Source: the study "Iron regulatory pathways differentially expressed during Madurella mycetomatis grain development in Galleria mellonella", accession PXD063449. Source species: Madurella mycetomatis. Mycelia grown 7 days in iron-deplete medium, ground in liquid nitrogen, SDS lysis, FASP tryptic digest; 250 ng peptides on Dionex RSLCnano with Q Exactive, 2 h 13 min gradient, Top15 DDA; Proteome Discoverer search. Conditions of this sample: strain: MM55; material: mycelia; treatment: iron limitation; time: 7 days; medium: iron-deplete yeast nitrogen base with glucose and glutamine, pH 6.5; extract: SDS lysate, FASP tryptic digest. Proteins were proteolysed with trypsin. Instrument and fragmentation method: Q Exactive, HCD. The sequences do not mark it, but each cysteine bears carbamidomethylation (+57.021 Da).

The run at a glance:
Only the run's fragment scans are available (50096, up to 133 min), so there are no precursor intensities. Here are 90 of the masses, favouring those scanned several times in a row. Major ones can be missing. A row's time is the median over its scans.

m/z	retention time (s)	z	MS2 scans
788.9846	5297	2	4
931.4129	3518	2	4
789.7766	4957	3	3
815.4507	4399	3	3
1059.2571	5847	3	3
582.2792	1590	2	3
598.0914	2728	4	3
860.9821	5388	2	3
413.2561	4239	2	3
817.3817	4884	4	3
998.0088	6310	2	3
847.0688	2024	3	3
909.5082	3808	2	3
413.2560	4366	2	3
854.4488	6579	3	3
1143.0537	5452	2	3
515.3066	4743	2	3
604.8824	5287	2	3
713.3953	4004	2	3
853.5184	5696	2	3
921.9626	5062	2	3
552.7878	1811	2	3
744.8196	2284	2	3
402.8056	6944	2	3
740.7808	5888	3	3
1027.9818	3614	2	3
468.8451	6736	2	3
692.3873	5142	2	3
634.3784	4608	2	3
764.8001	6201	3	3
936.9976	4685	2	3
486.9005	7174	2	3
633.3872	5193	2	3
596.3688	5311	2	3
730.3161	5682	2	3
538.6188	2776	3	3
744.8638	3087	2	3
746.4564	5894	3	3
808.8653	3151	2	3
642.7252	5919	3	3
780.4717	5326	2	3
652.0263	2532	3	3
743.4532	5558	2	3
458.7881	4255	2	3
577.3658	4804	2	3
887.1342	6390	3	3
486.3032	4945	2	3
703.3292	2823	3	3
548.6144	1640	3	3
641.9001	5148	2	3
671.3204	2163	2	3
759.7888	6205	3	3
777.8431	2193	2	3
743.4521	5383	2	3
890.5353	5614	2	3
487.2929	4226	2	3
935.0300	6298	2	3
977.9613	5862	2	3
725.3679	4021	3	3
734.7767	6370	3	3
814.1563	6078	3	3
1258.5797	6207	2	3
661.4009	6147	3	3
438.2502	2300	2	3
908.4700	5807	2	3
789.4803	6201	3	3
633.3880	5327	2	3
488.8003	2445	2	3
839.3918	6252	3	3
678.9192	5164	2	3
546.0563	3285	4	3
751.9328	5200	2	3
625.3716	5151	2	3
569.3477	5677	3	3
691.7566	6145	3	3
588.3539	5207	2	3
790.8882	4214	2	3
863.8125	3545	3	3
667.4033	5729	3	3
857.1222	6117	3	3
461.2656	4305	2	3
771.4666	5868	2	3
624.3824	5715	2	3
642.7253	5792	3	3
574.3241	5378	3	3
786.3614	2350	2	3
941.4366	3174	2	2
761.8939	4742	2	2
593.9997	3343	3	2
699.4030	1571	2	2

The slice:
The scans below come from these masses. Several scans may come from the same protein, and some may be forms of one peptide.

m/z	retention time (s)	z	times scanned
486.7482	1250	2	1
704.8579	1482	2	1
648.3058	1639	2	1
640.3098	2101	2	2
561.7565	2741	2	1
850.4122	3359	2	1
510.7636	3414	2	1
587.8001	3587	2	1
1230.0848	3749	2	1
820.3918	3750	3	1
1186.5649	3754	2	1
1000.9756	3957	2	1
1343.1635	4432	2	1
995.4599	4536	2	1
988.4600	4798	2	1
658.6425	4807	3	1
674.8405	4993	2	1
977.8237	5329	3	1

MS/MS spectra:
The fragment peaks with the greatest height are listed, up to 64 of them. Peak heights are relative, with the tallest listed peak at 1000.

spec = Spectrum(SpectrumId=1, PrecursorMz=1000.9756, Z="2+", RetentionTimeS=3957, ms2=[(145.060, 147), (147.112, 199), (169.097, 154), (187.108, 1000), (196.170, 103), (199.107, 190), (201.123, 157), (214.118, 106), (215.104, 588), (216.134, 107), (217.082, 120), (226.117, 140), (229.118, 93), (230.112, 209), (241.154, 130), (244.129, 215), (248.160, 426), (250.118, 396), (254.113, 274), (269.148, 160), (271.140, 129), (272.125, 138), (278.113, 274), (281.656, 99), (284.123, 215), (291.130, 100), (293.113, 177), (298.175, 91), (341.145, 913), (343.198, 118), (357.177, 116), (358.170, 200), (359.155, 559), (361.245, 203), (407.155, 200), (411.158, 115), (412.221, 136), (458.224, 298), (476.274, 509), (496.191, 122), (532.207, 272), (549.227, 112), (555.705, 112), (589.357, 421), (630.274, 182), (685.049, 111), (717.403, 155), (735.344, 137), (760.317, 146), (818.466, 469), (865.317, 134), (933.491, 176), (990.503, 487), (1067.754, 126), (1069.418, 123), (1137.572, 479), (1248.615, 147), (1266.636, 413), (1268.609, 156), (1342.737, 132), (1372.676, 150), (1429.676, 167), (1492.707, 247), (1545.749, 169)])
Fragment matches: 187.108 is a2, 341.145 is b4-H2O, 215.104 is b2, 359.155 is b4, 476.274 is y4, 990.503 is y9, 1137.572 is y10, 818.466 is y7, 248.160 is y2, 589.357 is y5, 1266.636 is y11, 250.118 is internal NY-CO, 458.224 is b5, 278.113 is internal NY, 244.129 is internal VSG, 284.123 is b3-H2O, 230.112 is internal TQ, 361.245 is y3, 358.170 is internal SGVN, 407.155 is internal NYE, 147.112 is y1, 293.113 is internal YE, 933.491 is y8, 1429.676 is y12, 201.123 is internal LD-CO, 717.403 is y6, 145.060 is internal SG, 1248.615 is y11-H2O, 226.117 is internal VSG-H2O, 735.344 is b7, 271.140 is internal GVN, 217.082 is internal DT, 343.198 is internal TQL, 357.177 is internal QLD, 214.118 is internal VN, 229.118 is internal LD
Possible sequences:
1. DVSGVNYEFGDTQLDLTK (99%)
From: nitric oxide dioxygenase (MMYC01_207155, A0A175W1X2)

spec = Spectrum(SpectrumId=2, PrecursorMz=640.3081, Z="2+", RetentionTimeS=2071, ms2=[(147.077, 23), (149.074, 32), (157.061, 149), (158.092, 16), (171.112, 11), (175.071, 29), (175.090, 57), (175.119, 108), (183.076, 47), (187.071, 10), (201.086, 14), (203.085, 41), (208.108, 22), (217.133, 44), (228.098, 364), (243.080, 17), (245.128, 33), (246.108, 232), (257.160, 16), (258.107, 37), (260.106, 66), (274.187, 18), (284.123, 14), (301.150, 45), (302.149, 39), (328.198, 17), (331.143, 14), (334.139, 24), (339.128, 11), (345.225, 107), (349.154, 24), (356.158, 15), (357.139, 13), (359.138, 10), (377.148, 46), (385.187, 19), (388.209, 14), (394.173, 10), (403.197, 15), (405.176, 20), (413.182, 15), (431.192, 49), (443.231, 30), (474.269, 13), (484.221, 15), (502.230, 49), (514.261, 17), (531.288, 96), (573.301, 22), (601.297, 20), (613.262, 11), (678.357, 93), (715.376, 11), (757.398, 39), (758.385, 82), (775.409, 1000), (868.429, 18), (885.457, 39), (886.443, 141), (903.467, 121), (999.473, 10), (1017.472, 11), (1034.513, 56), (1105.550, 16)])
Fragment matches: 775.409 is y7, 228.098 is b3-H2O, 246.108 is b3, 157.061 is b2-H2O, 886.443 is y8-NH3, 903.467 is y8, 175.119 is y1, 345.225 is y3, 531.288 is y5, 678.357 is y6, 758.385 is y7-NH3, 260.106 is internal MQ, 175.090 is internal AM-CO, 1034.513 is y9, 431.192 is internal PFGE, 502.230 is internal PFGEA, 183.076 is internal EA-H2O, 377.148 is b4, 217.133 is internal PF-CO, 203.085 is internal AM, 302.149 is internal PFG, 757.398 is y7-H2O, 885.457 is y8-H2O, 258.107 is internal GEA, 245.128 is internal PF, 443.231 is y8-H2O++, 175.071 is b2, 334.139 is internal FGE, 349.154 is a4, 147.077 is a2, 601.297 is internal PFGEAV, 405.176 is internal FGEA, 274.187 is y2, 328.198 is y3-NH3, 514.261 is y5-NH3, 257.160 is y2-NH3, 1105.550 is y10, 158.092 is y1-NH3, 331.143 is internal AMQ, 388.209 is y7++, 201.086 is internal EA, 474.269 is y4, 171.112 is internal AV, 359.138 is b4-H2O, 187.071 is internal GE
Possible sequences:
1. SSAMQPFGEAVR (99%)
From: nitric oxide dioxygenase (MMYC01_207155, A0A175W1X2)

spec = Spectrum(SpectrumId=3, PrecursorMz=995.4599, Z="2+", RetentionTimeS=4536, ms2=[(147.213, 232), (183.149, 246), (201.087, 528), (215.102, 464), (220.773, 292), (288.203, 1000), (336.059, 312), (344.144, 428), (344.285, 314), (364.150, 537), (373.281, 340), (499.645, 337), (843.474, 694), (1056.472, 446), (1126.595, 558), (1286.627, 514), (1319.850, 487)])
Fragment matches: 288.203 is y2, 843.474 is y7-CH4SO, 1126.595 is y10-CH4SO, 364.150 is b3, 201.087 is b2, 1286.627 is y11-CH4SO
Possible sequences:
1. AEYYICGPEPFM[Oxidation]IDIR (60%)
From: nitric oxide dioxygenase (MMYC01_207155, A0A175W1X2), if the peptide is right

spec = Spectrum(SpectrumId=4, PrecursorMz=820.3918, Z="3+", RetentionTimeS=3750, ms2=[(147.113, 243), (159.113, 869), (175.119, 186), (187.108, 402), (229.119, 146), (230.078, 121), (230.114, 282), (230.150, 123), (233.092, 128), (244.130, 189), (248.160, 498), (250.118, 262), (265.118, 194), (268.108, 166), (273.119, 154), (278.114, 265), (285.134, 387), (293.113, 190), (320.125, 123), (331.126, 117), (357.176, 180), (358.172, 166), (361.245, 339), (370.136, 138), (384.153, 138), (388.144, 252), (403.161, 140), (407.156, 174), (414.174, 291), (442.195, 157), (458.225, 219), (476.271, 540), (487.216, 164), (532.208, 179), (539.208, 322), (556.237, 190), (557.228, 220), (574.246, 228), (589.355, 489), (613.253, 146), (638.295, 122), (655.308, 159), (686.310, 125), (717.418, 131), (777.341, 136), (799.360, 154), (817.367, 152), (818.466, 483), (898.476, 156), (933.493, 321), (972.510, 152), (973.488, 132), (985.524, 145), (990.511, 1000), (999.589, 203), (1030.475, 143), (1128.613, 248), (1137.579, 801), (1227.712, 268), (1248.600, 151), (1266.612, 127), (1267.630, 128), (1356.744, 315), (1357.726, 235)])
Relative to scan 1, the neutral mass is about 458.22 Da heavier. Recurring here: scan 1's y4, y5, y6, y7, y8, y9, y10 and y11. Shifted by that mass: scan 1's b4 to 817.367 (b9 here).
Fragment matches: 990.511 is y9, 159.113 is a2, 1137.579 is y10, 476.271 is y4, 248.160 is y2, 589.355 is y5, 818.466 is y7, 187.108 is b2, 361.245 is y3, 933.493 is y8, 230.114 is internal TQ, 278.114 is internal NY, 250.118 is internal NY-CO, 388.144 is internal GTND, 147.113 is y1, 574.246 is b6, 458.225 is internal DTQL, 265.118 is internal YE-CO, 556.237 is b6-H2O, 293.113 is internal YE, 244.130 is b3, 357.176 is internal QLD, 407.156 is internal NYE, 358.172 is internal SGVN, 655.308 is b7-H2O, 442.195 is b5-NH3, 799.360 is b9-H2O, 273.119 is internal GTN, 817.367 is b9, 1248.600 is y11-H2O, 229.119 is internal LD, 1030.475 is b11, 973.488 is y9-NH3, 717.418 is y6, 1266.612 is y11, 320.125 is internal FGD, 230.150 is y2-H2O, 230.078 is internal ND, 331.126 is internal TND
Possible sequences:
1. SVGTNDVSGVNYEFGDTQLDLTK (99%)
From: nitric oxide dioxygenase (MMYC01_207155, A0A175W1X2)

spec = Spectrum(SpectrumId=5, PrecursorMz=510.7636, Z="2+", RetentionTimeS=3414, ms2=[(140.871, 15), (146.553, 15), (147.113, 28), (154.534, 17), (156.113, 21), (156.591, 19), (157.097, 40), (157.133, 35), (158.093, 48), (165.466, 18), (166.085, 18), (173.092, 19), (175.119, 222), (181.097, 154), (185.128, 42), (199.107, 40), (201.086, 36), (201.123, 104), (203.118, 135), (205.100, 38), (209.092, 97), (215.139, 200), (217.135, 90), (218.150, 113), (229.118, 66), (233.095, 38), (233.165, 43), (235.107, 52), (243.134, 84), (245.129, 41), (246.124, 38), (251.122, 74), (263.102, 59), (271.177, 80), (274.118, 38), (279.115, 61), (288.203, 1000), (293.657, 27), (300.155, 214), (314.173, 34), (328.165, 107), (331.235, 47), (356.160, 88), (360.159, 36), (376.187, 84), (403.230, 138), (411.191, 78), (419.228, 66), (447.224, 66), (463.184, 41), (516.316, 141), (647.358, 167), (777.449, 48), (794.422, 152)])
Fragment matches: 288.203 is y2, 175.119 is y1, 647.358 is y5, 794.422 is y6, 516.316 is y4, 403.230 is y3, 201.123 is internal ID-CO, 209.092 is b2-H2O, 217.135 is internal PF-CO, 356.160 is b3-H2O, 271.177 is y2-NH3, 251.122 is internal FM-CO, 229.118 is internal ID, 279.115 is internal FM, 158.093 is y1-NH3, 245.129 is internal PF, 199.107 is a2, 360.159 is internal MID
Possible sequences:
1. EPFMIDIR (99%)
From: nitric oxide dioxygenase (MMYC01_207155, A0A175W1X2)

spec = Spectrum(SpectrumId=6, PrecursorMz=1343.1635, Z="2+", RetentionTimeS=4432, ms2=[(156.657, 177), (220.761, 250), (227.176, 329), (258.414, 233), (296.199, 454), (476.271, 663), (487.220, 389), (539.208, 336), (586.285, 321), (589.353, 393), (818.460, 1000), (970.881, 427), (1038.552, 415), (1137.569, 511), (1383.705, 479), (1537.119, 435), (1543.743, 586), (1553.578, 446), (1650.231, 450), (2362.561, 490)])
Against scan 4, the neutral mass is about 226.16 Da heavier. Shared peaks include scan 4's y4, y5, y7 and y10.
Fragment matches: 818.460 is y7, 476.271 is y4, 1543.743 is y13, 1137.569 is y10, 296.199 is b3-H2O, 589.353 is y5, 227.176 is b2
Possible sequences:
1. LLSVGTNDVSGVNYEFGDTQLDLTK (90%)
From: nitric oxide dioxygenase (MMYC01_207155, A0A175W1X2)

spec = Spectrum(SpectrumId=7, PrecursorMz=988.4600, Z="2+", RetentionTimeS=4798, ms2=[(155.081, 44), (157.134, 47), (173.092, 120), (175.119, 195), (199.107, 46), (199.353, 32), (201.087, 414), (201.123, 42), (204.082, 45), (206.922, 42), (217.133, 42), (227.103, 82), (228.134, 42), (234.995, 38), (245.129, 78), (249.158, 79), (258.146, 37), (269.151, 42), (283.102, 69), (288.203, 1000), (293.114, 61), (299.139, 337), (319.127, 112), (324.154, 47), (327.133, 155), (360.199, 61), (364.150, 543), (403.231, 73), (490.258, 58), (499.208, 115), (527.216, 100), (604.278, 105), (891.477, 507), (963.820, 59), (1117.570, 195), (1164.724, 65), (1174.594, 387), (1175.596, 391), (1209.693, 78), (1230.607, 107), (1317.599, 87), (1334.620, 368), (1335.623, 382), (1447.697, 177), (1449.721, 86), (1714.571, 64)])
Fragment matches: 288.203 is y2, 364.150 is b3, 891.477 is y7, 201.087 is b2, 1175.596 is y10 iso1, 1174.594 is y10, 1335.623 is y11 iso1, 1334.620 is y11, 299.139 is internal YY-CO, 1117.570 is y9, 175.119 is y1, 1447.697 is y12, 327.133 is internal YY, 173.092 is a2, 604.278 is internal PFMID, 527.216 is b4, 1317.599 is y11-NH3, 227.103 is internal PE, 245.129 is internal PF, 403.231 is y3, 293.114 is internal EY, 324.154 is internal PEP, 199.107 is internal PE-CO, 155.081 is internal GP, 217.133 is internal PF-CO
Possible sequences:
1. AEYYICGPEPFMIDIR via the M+2 peak (99%)
From: nitric oxide dioxygenase (MMYC01_207155, A0A175W1X2)

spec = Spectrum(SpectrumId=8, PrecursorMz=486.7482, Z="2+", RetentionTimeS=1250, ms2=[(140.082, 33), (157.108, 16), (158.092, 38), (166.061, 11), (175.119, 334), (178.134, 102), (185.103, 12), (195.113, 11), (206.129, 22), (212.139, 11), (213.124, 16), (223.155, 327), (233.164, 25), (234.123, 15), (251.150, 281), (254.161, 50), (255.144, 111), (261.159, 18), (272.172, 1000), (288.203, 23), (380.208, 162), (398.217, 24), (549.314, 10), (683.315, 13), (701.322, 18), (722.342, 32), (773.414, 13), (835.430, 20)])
Fragment matches: 272.172 is y2, 175.119 is y1, 223.155 is a2, 251.150 is b2, 380.208 is b3-H2O, 255.144 is y2-NH3, 254.161 is y2-H2O, 158.092 is y1-NH3, 722.342 is y6, 233.164 is internal LF-CO, 398.217 is b3, 835.430 is y7, 261.159 is internal LF, 701.322 is b6, 157.108 is y1-H2O, 683.315 is b6-H2O
Possible sequences:
1. HLFTSDPR (99%)
From: nitric oxide dioxygenase (MMYC01_207155, A0A175W1X2)

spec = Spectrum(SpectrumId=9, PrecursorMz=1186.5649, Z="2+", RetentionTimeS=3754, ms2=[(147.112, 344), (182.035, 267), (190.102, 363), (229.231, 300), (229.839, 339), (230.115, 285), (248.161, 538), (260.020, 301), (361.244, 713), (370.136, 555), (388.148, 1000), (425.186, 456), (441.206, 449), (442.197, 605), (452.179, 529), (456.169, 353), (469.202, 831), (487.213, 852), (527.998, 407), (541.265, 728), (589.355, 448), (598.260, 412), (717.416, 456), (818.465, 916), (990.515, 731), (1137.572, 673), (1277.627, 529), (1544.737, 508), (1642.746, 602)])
Against scan 4, the neutral mass is about 87.04 Da lighter. Shared peaks include scan 4's y1, y2, y3, y5, y6, y7, y9 and y10. Moved by the same mass: that scan's b6 to 487.213 (b5 here).
Fragment matches: 388.148 is internal GTND, 818.465 is y7, 487.213 is b5, 469.202 is b5-H2O, 990.515 is y9, 361.244 is y3, 1137.572 is y10, 248.161 is y2, 717.416 is y6, 589.355 is y5, 147.112 is y1, 230.115 is internal TQ
Possible sequences:
1. VGTNDVSGVNYEFGDTQLDLTK (90%)
From: nitric oxide dioxygenase (MMYC01_207155, A0A175W1X2)

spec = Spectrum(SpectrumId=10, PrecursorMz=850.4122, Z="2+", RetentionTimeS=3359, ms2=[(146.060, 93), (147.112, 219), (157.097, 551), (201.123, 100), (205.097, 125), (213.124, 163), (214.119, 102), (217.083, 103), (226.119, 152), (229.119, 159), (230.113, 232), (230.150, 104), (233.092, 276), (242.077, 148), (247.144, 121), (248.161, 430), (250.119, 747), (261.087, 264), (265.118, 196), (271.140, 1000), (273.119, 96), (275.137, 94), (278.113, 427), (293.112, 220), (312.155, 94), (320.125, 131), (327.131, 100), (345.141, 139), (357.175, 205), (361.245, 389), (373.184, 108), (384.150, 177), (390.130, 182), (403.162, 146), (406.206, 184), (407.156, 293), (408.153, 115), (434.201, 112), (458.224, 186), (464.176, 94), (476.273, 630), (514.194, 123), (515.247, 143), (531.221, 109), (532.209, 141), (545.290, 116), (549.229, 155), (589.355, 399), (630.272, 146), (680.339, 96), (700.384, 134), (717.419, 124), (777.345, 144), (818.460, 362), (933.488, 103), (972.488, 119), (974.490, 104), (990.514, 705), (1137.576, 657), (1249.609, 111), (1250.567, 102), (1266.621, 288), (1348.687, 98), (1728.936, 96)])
Against scan 1, the neutral mass is about 301.13 Da lighter. The peaks in common include scan 1's y4, y5, y6, y7, y8, y9, y10 and y11. Shifted by that mass: that scan's b5 to 157.097 (b2 here).
Fragment matches: 271.140 is b3, 250.119 is internal NY-CO, 990.514 is y9, 1137.576 is y10, 476.273 is y4, 157.097 is b2, 248.161 is y2, 278.113 is internal NY, 589.355 is y5, 361.245 is y3, 818.460 is y7, 407.156 is internal NYE, 1266.621 is y11, 230.113 is internal TQ, 293.112 is internal YE, 147.112 is y1, 357.175 is internal QLD, 265.118 is internal YE-CO, 458.224 is internal DTQL, 406.206 is a4, 229.119 is internal LD, 345.141 is internal DTQ, 700.384 is y6-NH3, 320.125 is internal FGD, 205.097 is internal FG, 717.419 is y6, 972.488 is y9-H2O, 434.201 is b4, 1249.609 is y11-NH3, 230.150 is y2-H2O, 933.488 is y8, 217.083 is internal DT, 214.119 is internal VN, 201.123 is internal LD-CO, 327.131 is internal DTQ-H2O
Possible sequences:
1. GVNYEFGDTQLDLTK (99%)
From: nitric oxide dioxygenase (MMYC01_207155, A0A175W1X2)

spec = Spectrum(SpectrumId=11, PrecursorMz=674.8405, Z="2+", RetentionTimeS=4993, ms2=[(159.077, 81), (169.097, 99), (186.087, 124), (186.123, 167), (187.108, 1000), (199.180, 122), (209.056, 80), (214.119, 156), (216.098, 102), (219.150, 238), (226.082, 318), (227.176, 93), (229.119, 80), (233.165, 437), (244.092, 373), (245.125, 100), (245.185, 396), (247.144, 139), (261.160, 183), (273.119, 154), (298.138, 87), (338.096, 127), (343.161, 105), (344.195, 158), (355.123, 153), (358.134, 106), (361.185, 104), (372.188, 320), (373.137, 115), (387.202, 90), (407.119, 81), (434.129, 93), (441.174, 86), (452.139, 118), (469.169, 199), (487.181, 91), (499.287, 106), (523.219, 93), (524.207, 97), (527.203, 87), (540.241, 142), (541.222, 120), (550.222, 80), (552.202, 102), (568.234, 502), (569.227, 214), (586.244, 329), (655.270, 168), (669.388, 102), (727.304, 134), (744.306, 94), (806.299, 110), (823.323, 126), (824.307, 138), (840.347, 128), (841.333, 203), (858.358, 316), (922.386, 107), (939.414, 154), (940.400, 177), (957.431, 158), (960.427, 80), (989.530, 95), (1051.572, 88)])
Fragment matches: 568.234 is b5-H2O, 245.185 is y2, 244.092 is b2, 586.244 is b5, 372.188 is internal NVSA, 226.082 is b2-H2O, 858.358 is b8, 569.227 is b5-NH3, 841.333 is b8-NH3, 469.169 is b4-H2O, 940.400 is b9-NH3, 655.270 is b6-H2O, 957.431 is b9, 939.414 is b9-H2O, 273.119 is internal SAN, 355.123 is b3-H2O, 840.347 is b8-H2O, 373.137 is b3, 358.134 is internal NEN, 343.161 is internal ENV, 361.185 is internal NVF, 216.098 is a2, 744.306 is b7, 227.176 is y2-H2O, 487.181 is b4
Possible sequences:
1. ENENVSANVFLL (99%)
From: nitric oxide dioxygenase (MMYC01_207155, A0A175W1X2)

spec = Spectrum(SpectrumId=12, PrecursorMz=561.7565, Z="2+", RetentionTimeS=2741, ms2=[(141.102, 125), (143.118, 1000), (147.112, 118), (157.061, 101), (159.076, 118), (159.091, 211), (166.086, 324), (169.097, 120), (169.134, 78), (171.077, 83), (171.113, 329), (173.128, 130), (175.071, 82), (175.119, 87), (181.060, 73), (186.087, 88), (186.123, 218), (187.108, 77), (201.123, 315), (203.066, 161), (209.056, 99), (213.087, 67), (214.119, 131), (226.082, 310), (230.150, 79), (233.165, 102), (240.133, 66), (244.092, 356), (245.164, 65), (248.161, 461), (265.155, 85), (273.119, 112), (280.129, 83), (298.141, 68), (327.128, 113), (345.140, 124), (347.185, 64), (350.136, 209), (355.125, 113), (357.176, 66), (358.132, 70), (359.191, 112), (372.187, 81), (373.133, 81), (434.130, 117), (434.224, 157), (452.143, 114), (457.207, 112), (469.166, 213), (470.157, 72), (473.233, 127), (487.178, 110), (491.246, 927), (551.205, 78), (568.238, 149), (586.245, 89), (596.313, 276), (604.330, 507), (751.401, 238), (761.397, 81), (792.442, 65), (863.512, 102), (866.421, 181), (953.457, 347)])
Compared with scan 11, this peptide measures about 226.17 Da lighter. Shared peaks include that scan's b2, b3, b4 and b5.
Fragment matches: 244.092 is b2, 166.086 is y1, 226.082 is b2-H2O, 469.166 is b4-H2O, 568.238 is b5-H2O, 345.140 is a3, 355.125 is b3-H2O, 487.178 is b4, 586.245 is b5, 265.155 is y2, 373.133 is b3, 470.157 is b4-NH3
Possible sequences:
1. ENENVSANVF (99%)
From: nitric oxide dioxygenase (MMYC01_207155, A0A175W1X2)

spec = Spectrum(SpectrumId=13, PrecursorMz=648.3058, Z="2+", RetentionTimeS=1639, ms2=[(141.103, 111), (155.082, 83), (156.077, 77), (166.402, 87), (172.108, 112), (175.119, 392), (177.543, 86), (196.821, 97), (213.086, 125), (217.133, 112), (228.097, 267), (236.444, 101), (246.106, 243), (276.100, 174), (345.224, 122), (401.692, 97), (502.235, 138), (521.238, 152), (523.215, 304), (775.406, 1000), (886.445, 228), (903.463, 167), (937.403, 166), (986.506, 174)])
Against scan 2, this peptide measures about 16.00 Da heavier. Recurring here: that scan's b3, y1, y3, y7 and y8.
Fragment matches: 775.406 is y7, 175.119 is y1, 228.097 is b3-H2O, 246.106 is b3, 886.445 is y8-NH3, 986.506 is y9-CH4SO, 276.100 is internal M[Oxidation]Q, 903.463 is y8, 345.224 is y3
Possible sequences:
1. SSAM[Oxidation]QPFGEAVR (90%)
From: nitric oxide dioxygenase (MMYC01_207155, A0A175W1X2)

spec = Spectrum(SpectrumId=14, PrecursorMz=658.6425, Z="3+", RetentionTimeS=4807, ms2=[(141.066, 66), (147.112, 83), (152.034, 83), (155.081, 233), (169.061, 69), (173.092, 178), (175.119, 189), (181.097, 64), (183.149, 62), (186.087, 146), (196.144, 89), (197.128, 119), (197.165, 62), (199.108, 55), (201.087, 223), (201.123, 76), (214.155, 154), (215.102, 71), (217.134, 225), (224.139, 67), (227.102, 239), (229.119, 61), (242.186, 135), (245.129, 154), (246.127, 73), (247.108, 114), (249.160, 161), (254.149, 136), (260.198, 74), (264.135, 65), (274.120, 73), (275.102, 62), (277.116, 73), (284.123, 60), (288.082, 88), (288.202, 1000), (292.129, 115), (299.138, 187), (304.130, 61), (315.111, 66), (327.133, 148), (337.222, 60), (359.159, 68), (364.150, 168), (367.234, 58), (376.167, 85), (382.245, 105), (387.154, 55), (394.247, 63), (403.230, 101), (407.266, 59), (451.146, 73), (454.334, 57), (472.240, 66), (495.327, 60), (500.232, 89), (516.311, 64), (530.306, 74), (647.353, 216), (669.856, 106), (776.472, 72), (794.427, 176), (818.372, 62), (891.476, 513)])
Relative to scan 5, this peptide measures about 953.39 Da heavier. The peaks in common include that scan's y1, y2, y3, y4, y5 and y6.
Fragment matches: 288.202 is y2, 891.476 is y7, 201.087 is b2, 647.353 is y5, 175.119 is y1, 173.092 is a2, 794.427 is y6, 364.150 is b3, 403.230 is y3, 376.167 is internal PFM, 315.111 is internal CGP, 516.311 is y4, 284.123 is internal GPE
Possible sequences:
1. AEYYICGPEPFMIDIR (99%)
From: nitric oxide dioxygenase (MMYC01_207155, A0A175W1X2)

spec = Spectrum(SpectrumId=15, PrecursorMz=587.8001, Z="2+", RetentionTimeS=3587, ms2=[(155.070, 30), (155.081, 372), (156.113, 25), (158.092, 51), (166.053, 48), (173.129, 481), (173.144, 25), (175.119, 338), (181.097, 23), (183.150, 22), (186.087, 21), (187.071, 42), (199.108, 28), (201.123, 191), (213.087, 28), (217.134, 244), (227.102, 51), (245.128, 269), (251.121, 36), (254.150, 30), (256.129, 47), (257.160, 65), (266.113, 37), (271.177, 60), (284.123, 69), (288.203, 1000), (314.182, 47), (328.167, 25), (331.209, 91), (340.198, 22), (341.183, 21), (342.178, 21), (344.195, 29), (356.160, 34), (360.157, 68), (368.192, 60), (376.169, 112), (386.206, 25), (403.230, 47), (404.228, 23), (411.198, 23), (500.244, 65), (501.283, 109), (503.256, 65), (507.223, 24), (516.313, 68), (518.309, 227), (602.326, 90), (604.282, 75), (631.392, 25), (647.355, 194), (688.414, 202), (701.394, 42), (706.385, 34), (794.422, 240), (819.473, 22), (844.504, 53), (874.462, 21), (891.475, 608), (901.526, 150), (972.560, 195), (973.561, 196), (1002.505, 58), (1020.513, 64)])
Compared with scan 5, the neutral mass is about 154.07 Da heavier. The peaks in common include that scan's y1, y2, y3, y4, y5 and y6.
Fragment matches: 288.203 is y2, 891.475 is y7, 155.081 is b2, 175.119 is y1, 245.128 is internal PF, 217.134 is internal PF-CO, 794.422 is y6, 647.355 is y5, 376.169 is internal PFM, 604.282 is internal PFMID, 284.123 is b3, 360.157 is internal MID, 516.313 is y4, 1020.513 is y8, 271.177 is y2-NH3, 1002.505 is y8-H2O, 158.092 is y1-NH3, 227.102 is internal PE, 256.129 is a3, 403.230 is y3, 266.113 is b3-H2O, 199.108 is internal PE-CO, 386.206 is y3-NH3
Possible sequences:
1. GPEPFMIDIR (99%)
From: nitric oxide dioxygenase (MMYC01_207155, A0A175W1X2)

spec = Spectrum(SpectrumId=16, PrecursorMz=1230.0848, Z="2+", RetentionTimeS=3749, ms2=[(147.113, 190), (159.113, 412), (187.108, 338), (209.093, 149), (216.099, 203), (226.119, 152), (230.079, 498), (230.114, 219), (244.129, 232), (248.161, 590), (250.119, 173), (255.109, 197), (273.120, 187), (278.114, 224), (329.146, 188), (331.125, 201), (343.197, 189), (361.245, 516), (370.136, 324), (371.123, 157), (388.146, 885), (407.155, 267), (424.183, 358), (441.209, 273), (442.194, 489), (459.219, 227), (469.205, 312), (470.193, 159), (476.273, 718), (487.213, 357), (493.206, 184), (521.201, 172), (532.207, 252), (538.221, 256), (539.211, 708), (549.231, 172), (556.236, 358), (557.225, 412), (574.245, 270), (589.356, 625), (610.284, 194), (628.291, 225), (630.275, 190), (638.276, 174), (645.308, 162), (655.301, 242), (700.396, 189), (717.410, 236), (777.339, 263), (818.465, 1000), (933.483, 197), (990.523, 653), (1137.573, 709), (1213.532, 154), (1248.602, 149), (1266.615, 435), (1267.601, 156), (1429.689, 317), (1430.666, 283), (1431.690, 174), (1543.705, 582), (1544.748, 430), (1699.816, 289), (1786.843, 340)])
Same neutral mass as scan 4, in a different charge state and at about the same time. Recurring here: scan 4's y4, y5, y6, y7, y8, y9, y10 and y11.
Fragment matches: 818.465 is y7, 388.146 is internal GTND, 476.273 is y4, 1137.573 is y10, 990.523 is y9, 589.356 is y5, 248.161 is y2, 1543.705 is y13, 361.245 is y3, 230.079 is internal ND, 442.194 is b5-NH3, 1266.615 is y11, 557.225 is b6-NH3, 159.113 is a2, 556.236 is b6-H2O, 1786.843 is y16, 187.108 is b2, 1429.689 is y12, 1699.816 is y15, 441.209 is b5-H2O, 574.245 is b6, 407.155 is internal NYE, 655.301 is b7-H2O, 717.410 is y6, 244.129 is b3, 459.219 is b5, 278.114 is internal NY, 230.114 is internal TQ, 216.099 is internal TN, 331.125 is internal TND, 255.109 is internal GTN-H2O, 933.483 is y8, 147.113 is y1, 343.197 is internal TQL, 700.396 is y6-NH3, 329.146 is internal NDV, 273.120 is internal GTN, 250.119 is internal NY-CO, 226.119 is b3-H2O, 1248.602 is y11-H2O
Possible sequences:
1. SVGTNDVSGVNYEFGDTQLDLTK (99%)
From: nitric oxide dioxygenase (MMYC01_207155, A0A175W1X2)

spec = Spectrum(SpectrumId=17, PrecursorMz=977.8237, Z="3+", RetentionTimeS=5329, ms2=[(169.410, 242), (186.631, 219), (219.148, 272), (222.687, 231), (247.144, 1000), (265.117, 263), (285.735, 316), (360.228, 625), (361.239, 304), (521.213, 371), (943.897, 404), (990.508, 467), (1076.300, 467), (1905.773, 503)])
Fragment matches: 247.144 is b2, 360.228 is b3, 990.508 is y9, 361.239 is y3, 219.148 is a2
Possible sequences:
1. VFLLSVGTNDVSGVNYEFGDTQLDLTK (60%)
From: nitric oxide dioxygenase (MMYC01_207155, A0A175W1X2), if the peptide is right

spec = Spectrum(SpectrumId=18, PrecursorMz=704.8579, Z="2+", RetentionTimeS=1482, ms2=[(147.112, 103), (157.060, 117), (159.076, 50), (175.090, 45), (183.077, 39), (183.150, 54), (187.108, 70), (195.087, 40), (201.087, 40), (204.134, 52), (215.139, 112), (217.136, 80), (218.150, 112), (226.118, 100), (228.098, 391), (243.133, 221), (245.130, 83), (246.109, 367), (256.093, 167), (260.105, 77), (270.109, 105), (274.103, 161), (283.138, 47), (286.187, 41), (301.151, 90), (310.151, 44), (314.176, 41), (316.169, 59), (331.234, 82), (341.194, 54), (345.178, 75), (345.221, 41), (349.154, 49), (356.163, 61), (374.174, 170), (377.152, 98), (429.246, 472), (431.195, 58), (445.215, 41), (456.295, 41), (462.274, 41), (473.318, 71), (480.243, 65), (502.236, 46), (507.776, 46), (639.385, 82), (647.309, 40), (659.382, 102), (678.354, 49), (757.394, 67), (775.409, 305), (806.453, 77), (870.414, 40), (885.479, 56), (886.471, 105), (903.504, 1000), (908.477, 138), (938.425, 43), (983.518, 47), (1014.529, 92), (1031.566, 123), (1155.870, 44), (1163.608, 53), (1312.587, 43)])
Fragment matches: 903.504 is y8, 228.098 is b3-H2O, 246.109 is b3, 1031.566 is y9, 157.060 is b2-H2O, 886.471 is y8-NH3, 147.112 is y1, 659.382 is y6, 226.118 is internal QP, 377.152 is b4, 1014.529 is y9-NH3, 245.130 is internal PF, 260.105 is internal MQ, 806.453 is y7, 473.318 is y4, 431.195 is internal PFGE, 159.076 is internal SA, 349.154 is a4, 507.776 is y9-NH3++, 456.295 is y4-NH3, 286.187 is y2-NH3, 201.087 is internal EA, 183.077 is internal EA-H2O
Possible sequences:
1. SSAMQPFGEAVRK via the M+1 peak (99%)
From: nitric oxide dioxygenase (MMYC01_207155, A0A175W1X2)

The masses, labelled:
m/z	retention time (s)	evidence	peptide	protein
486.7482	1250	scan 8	HLFTSDPR	nitric oxide dioxygenase (A0A175W1X2)
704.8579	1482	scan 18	SSAMQPFGEAVRK via the M+1 peak	nitric oxide dioxygenase (A0A175W1X2)
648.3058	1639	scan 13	SSAM[Oxidation]QPFGEAVR	nitric oxide dioxygenase (A0A175W1X2)
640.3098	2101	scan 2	SSAMQPFGEAVR	nitric oxide dioxygenase (A0A175W1X2)
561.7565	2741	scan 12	ENENVSANVF	nitric oxide dioxygenase (A0A175W1X2)
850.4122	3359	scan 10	GVNYEFGDTQLDLTK	nitric oxide dioxygenase (A0A175W1X2)
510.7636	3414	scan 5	EPFMIDIR	nitric oxide dioxygenase (A0A175W1X2)
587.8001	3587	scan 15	GPEPFMIDIR	nitric oxide dioxygenase (A0A175W1X2)
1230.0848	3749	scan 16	SVGTNDVSGVNYEFGDTQLDLTK	nitric oxide dioxygenase (A0A175W1X2)
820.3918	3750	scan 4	SVGTNDVSGVNYEFGDTQLDLTK	nitric oxide dioxygenase (A0A175W1X2)
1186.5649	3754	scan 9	VGTNDVSGVNYEFGDTQLDLTK	nitric oxide dioxygenase (A0A175W1X2)
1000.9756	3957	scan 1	DVSGVNYEFGDTQLDLTK	nitric oxide dioxygenase (A0A175W1X2)
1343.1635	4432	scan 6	LLSVGTNDVSGVNYEFGDTQLDLTK	nitric oxide dioxygenase (A0A175W1X2)
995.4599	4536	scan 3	AEYYICGPEPFM[Oxidation]IDIR (uncertain)	nitric oxide dioxygenase (A0A175W1X2), if the peptide is right
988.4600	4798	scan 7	AEYYICGPEPFMIDIR via the M+2 peak	nitric oxide dioxygenase (A0A175W1X2)
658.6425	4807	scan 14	AEYYICGPEPFMIDIR	nitric oxide dioxygenase (A0A175W1X2)
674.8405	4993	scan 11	ENENVSANVFLL	nitric oxide dioxygenase (A0A175W1X2)
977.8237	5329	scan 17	VFLLSVGTNDVSGVNYEFGDTQLDLTK (uncertain)	nitric oxide dioxygenase (A0A175W1X2), if the peptide is right

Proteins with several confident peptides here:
- Scans 1, 2, 4, 5, 6, 7, 8, 9, 10, 11, 12, 13, 14, 15, 16 and 18: 13 peptides of nitric oxide dioxygenase (MMYC01_207155, A0A175W1X2). These scans cover residues 320-332, 336-370 and 376-399 of its 426 residues. Scans 3 and 17 may belong here too.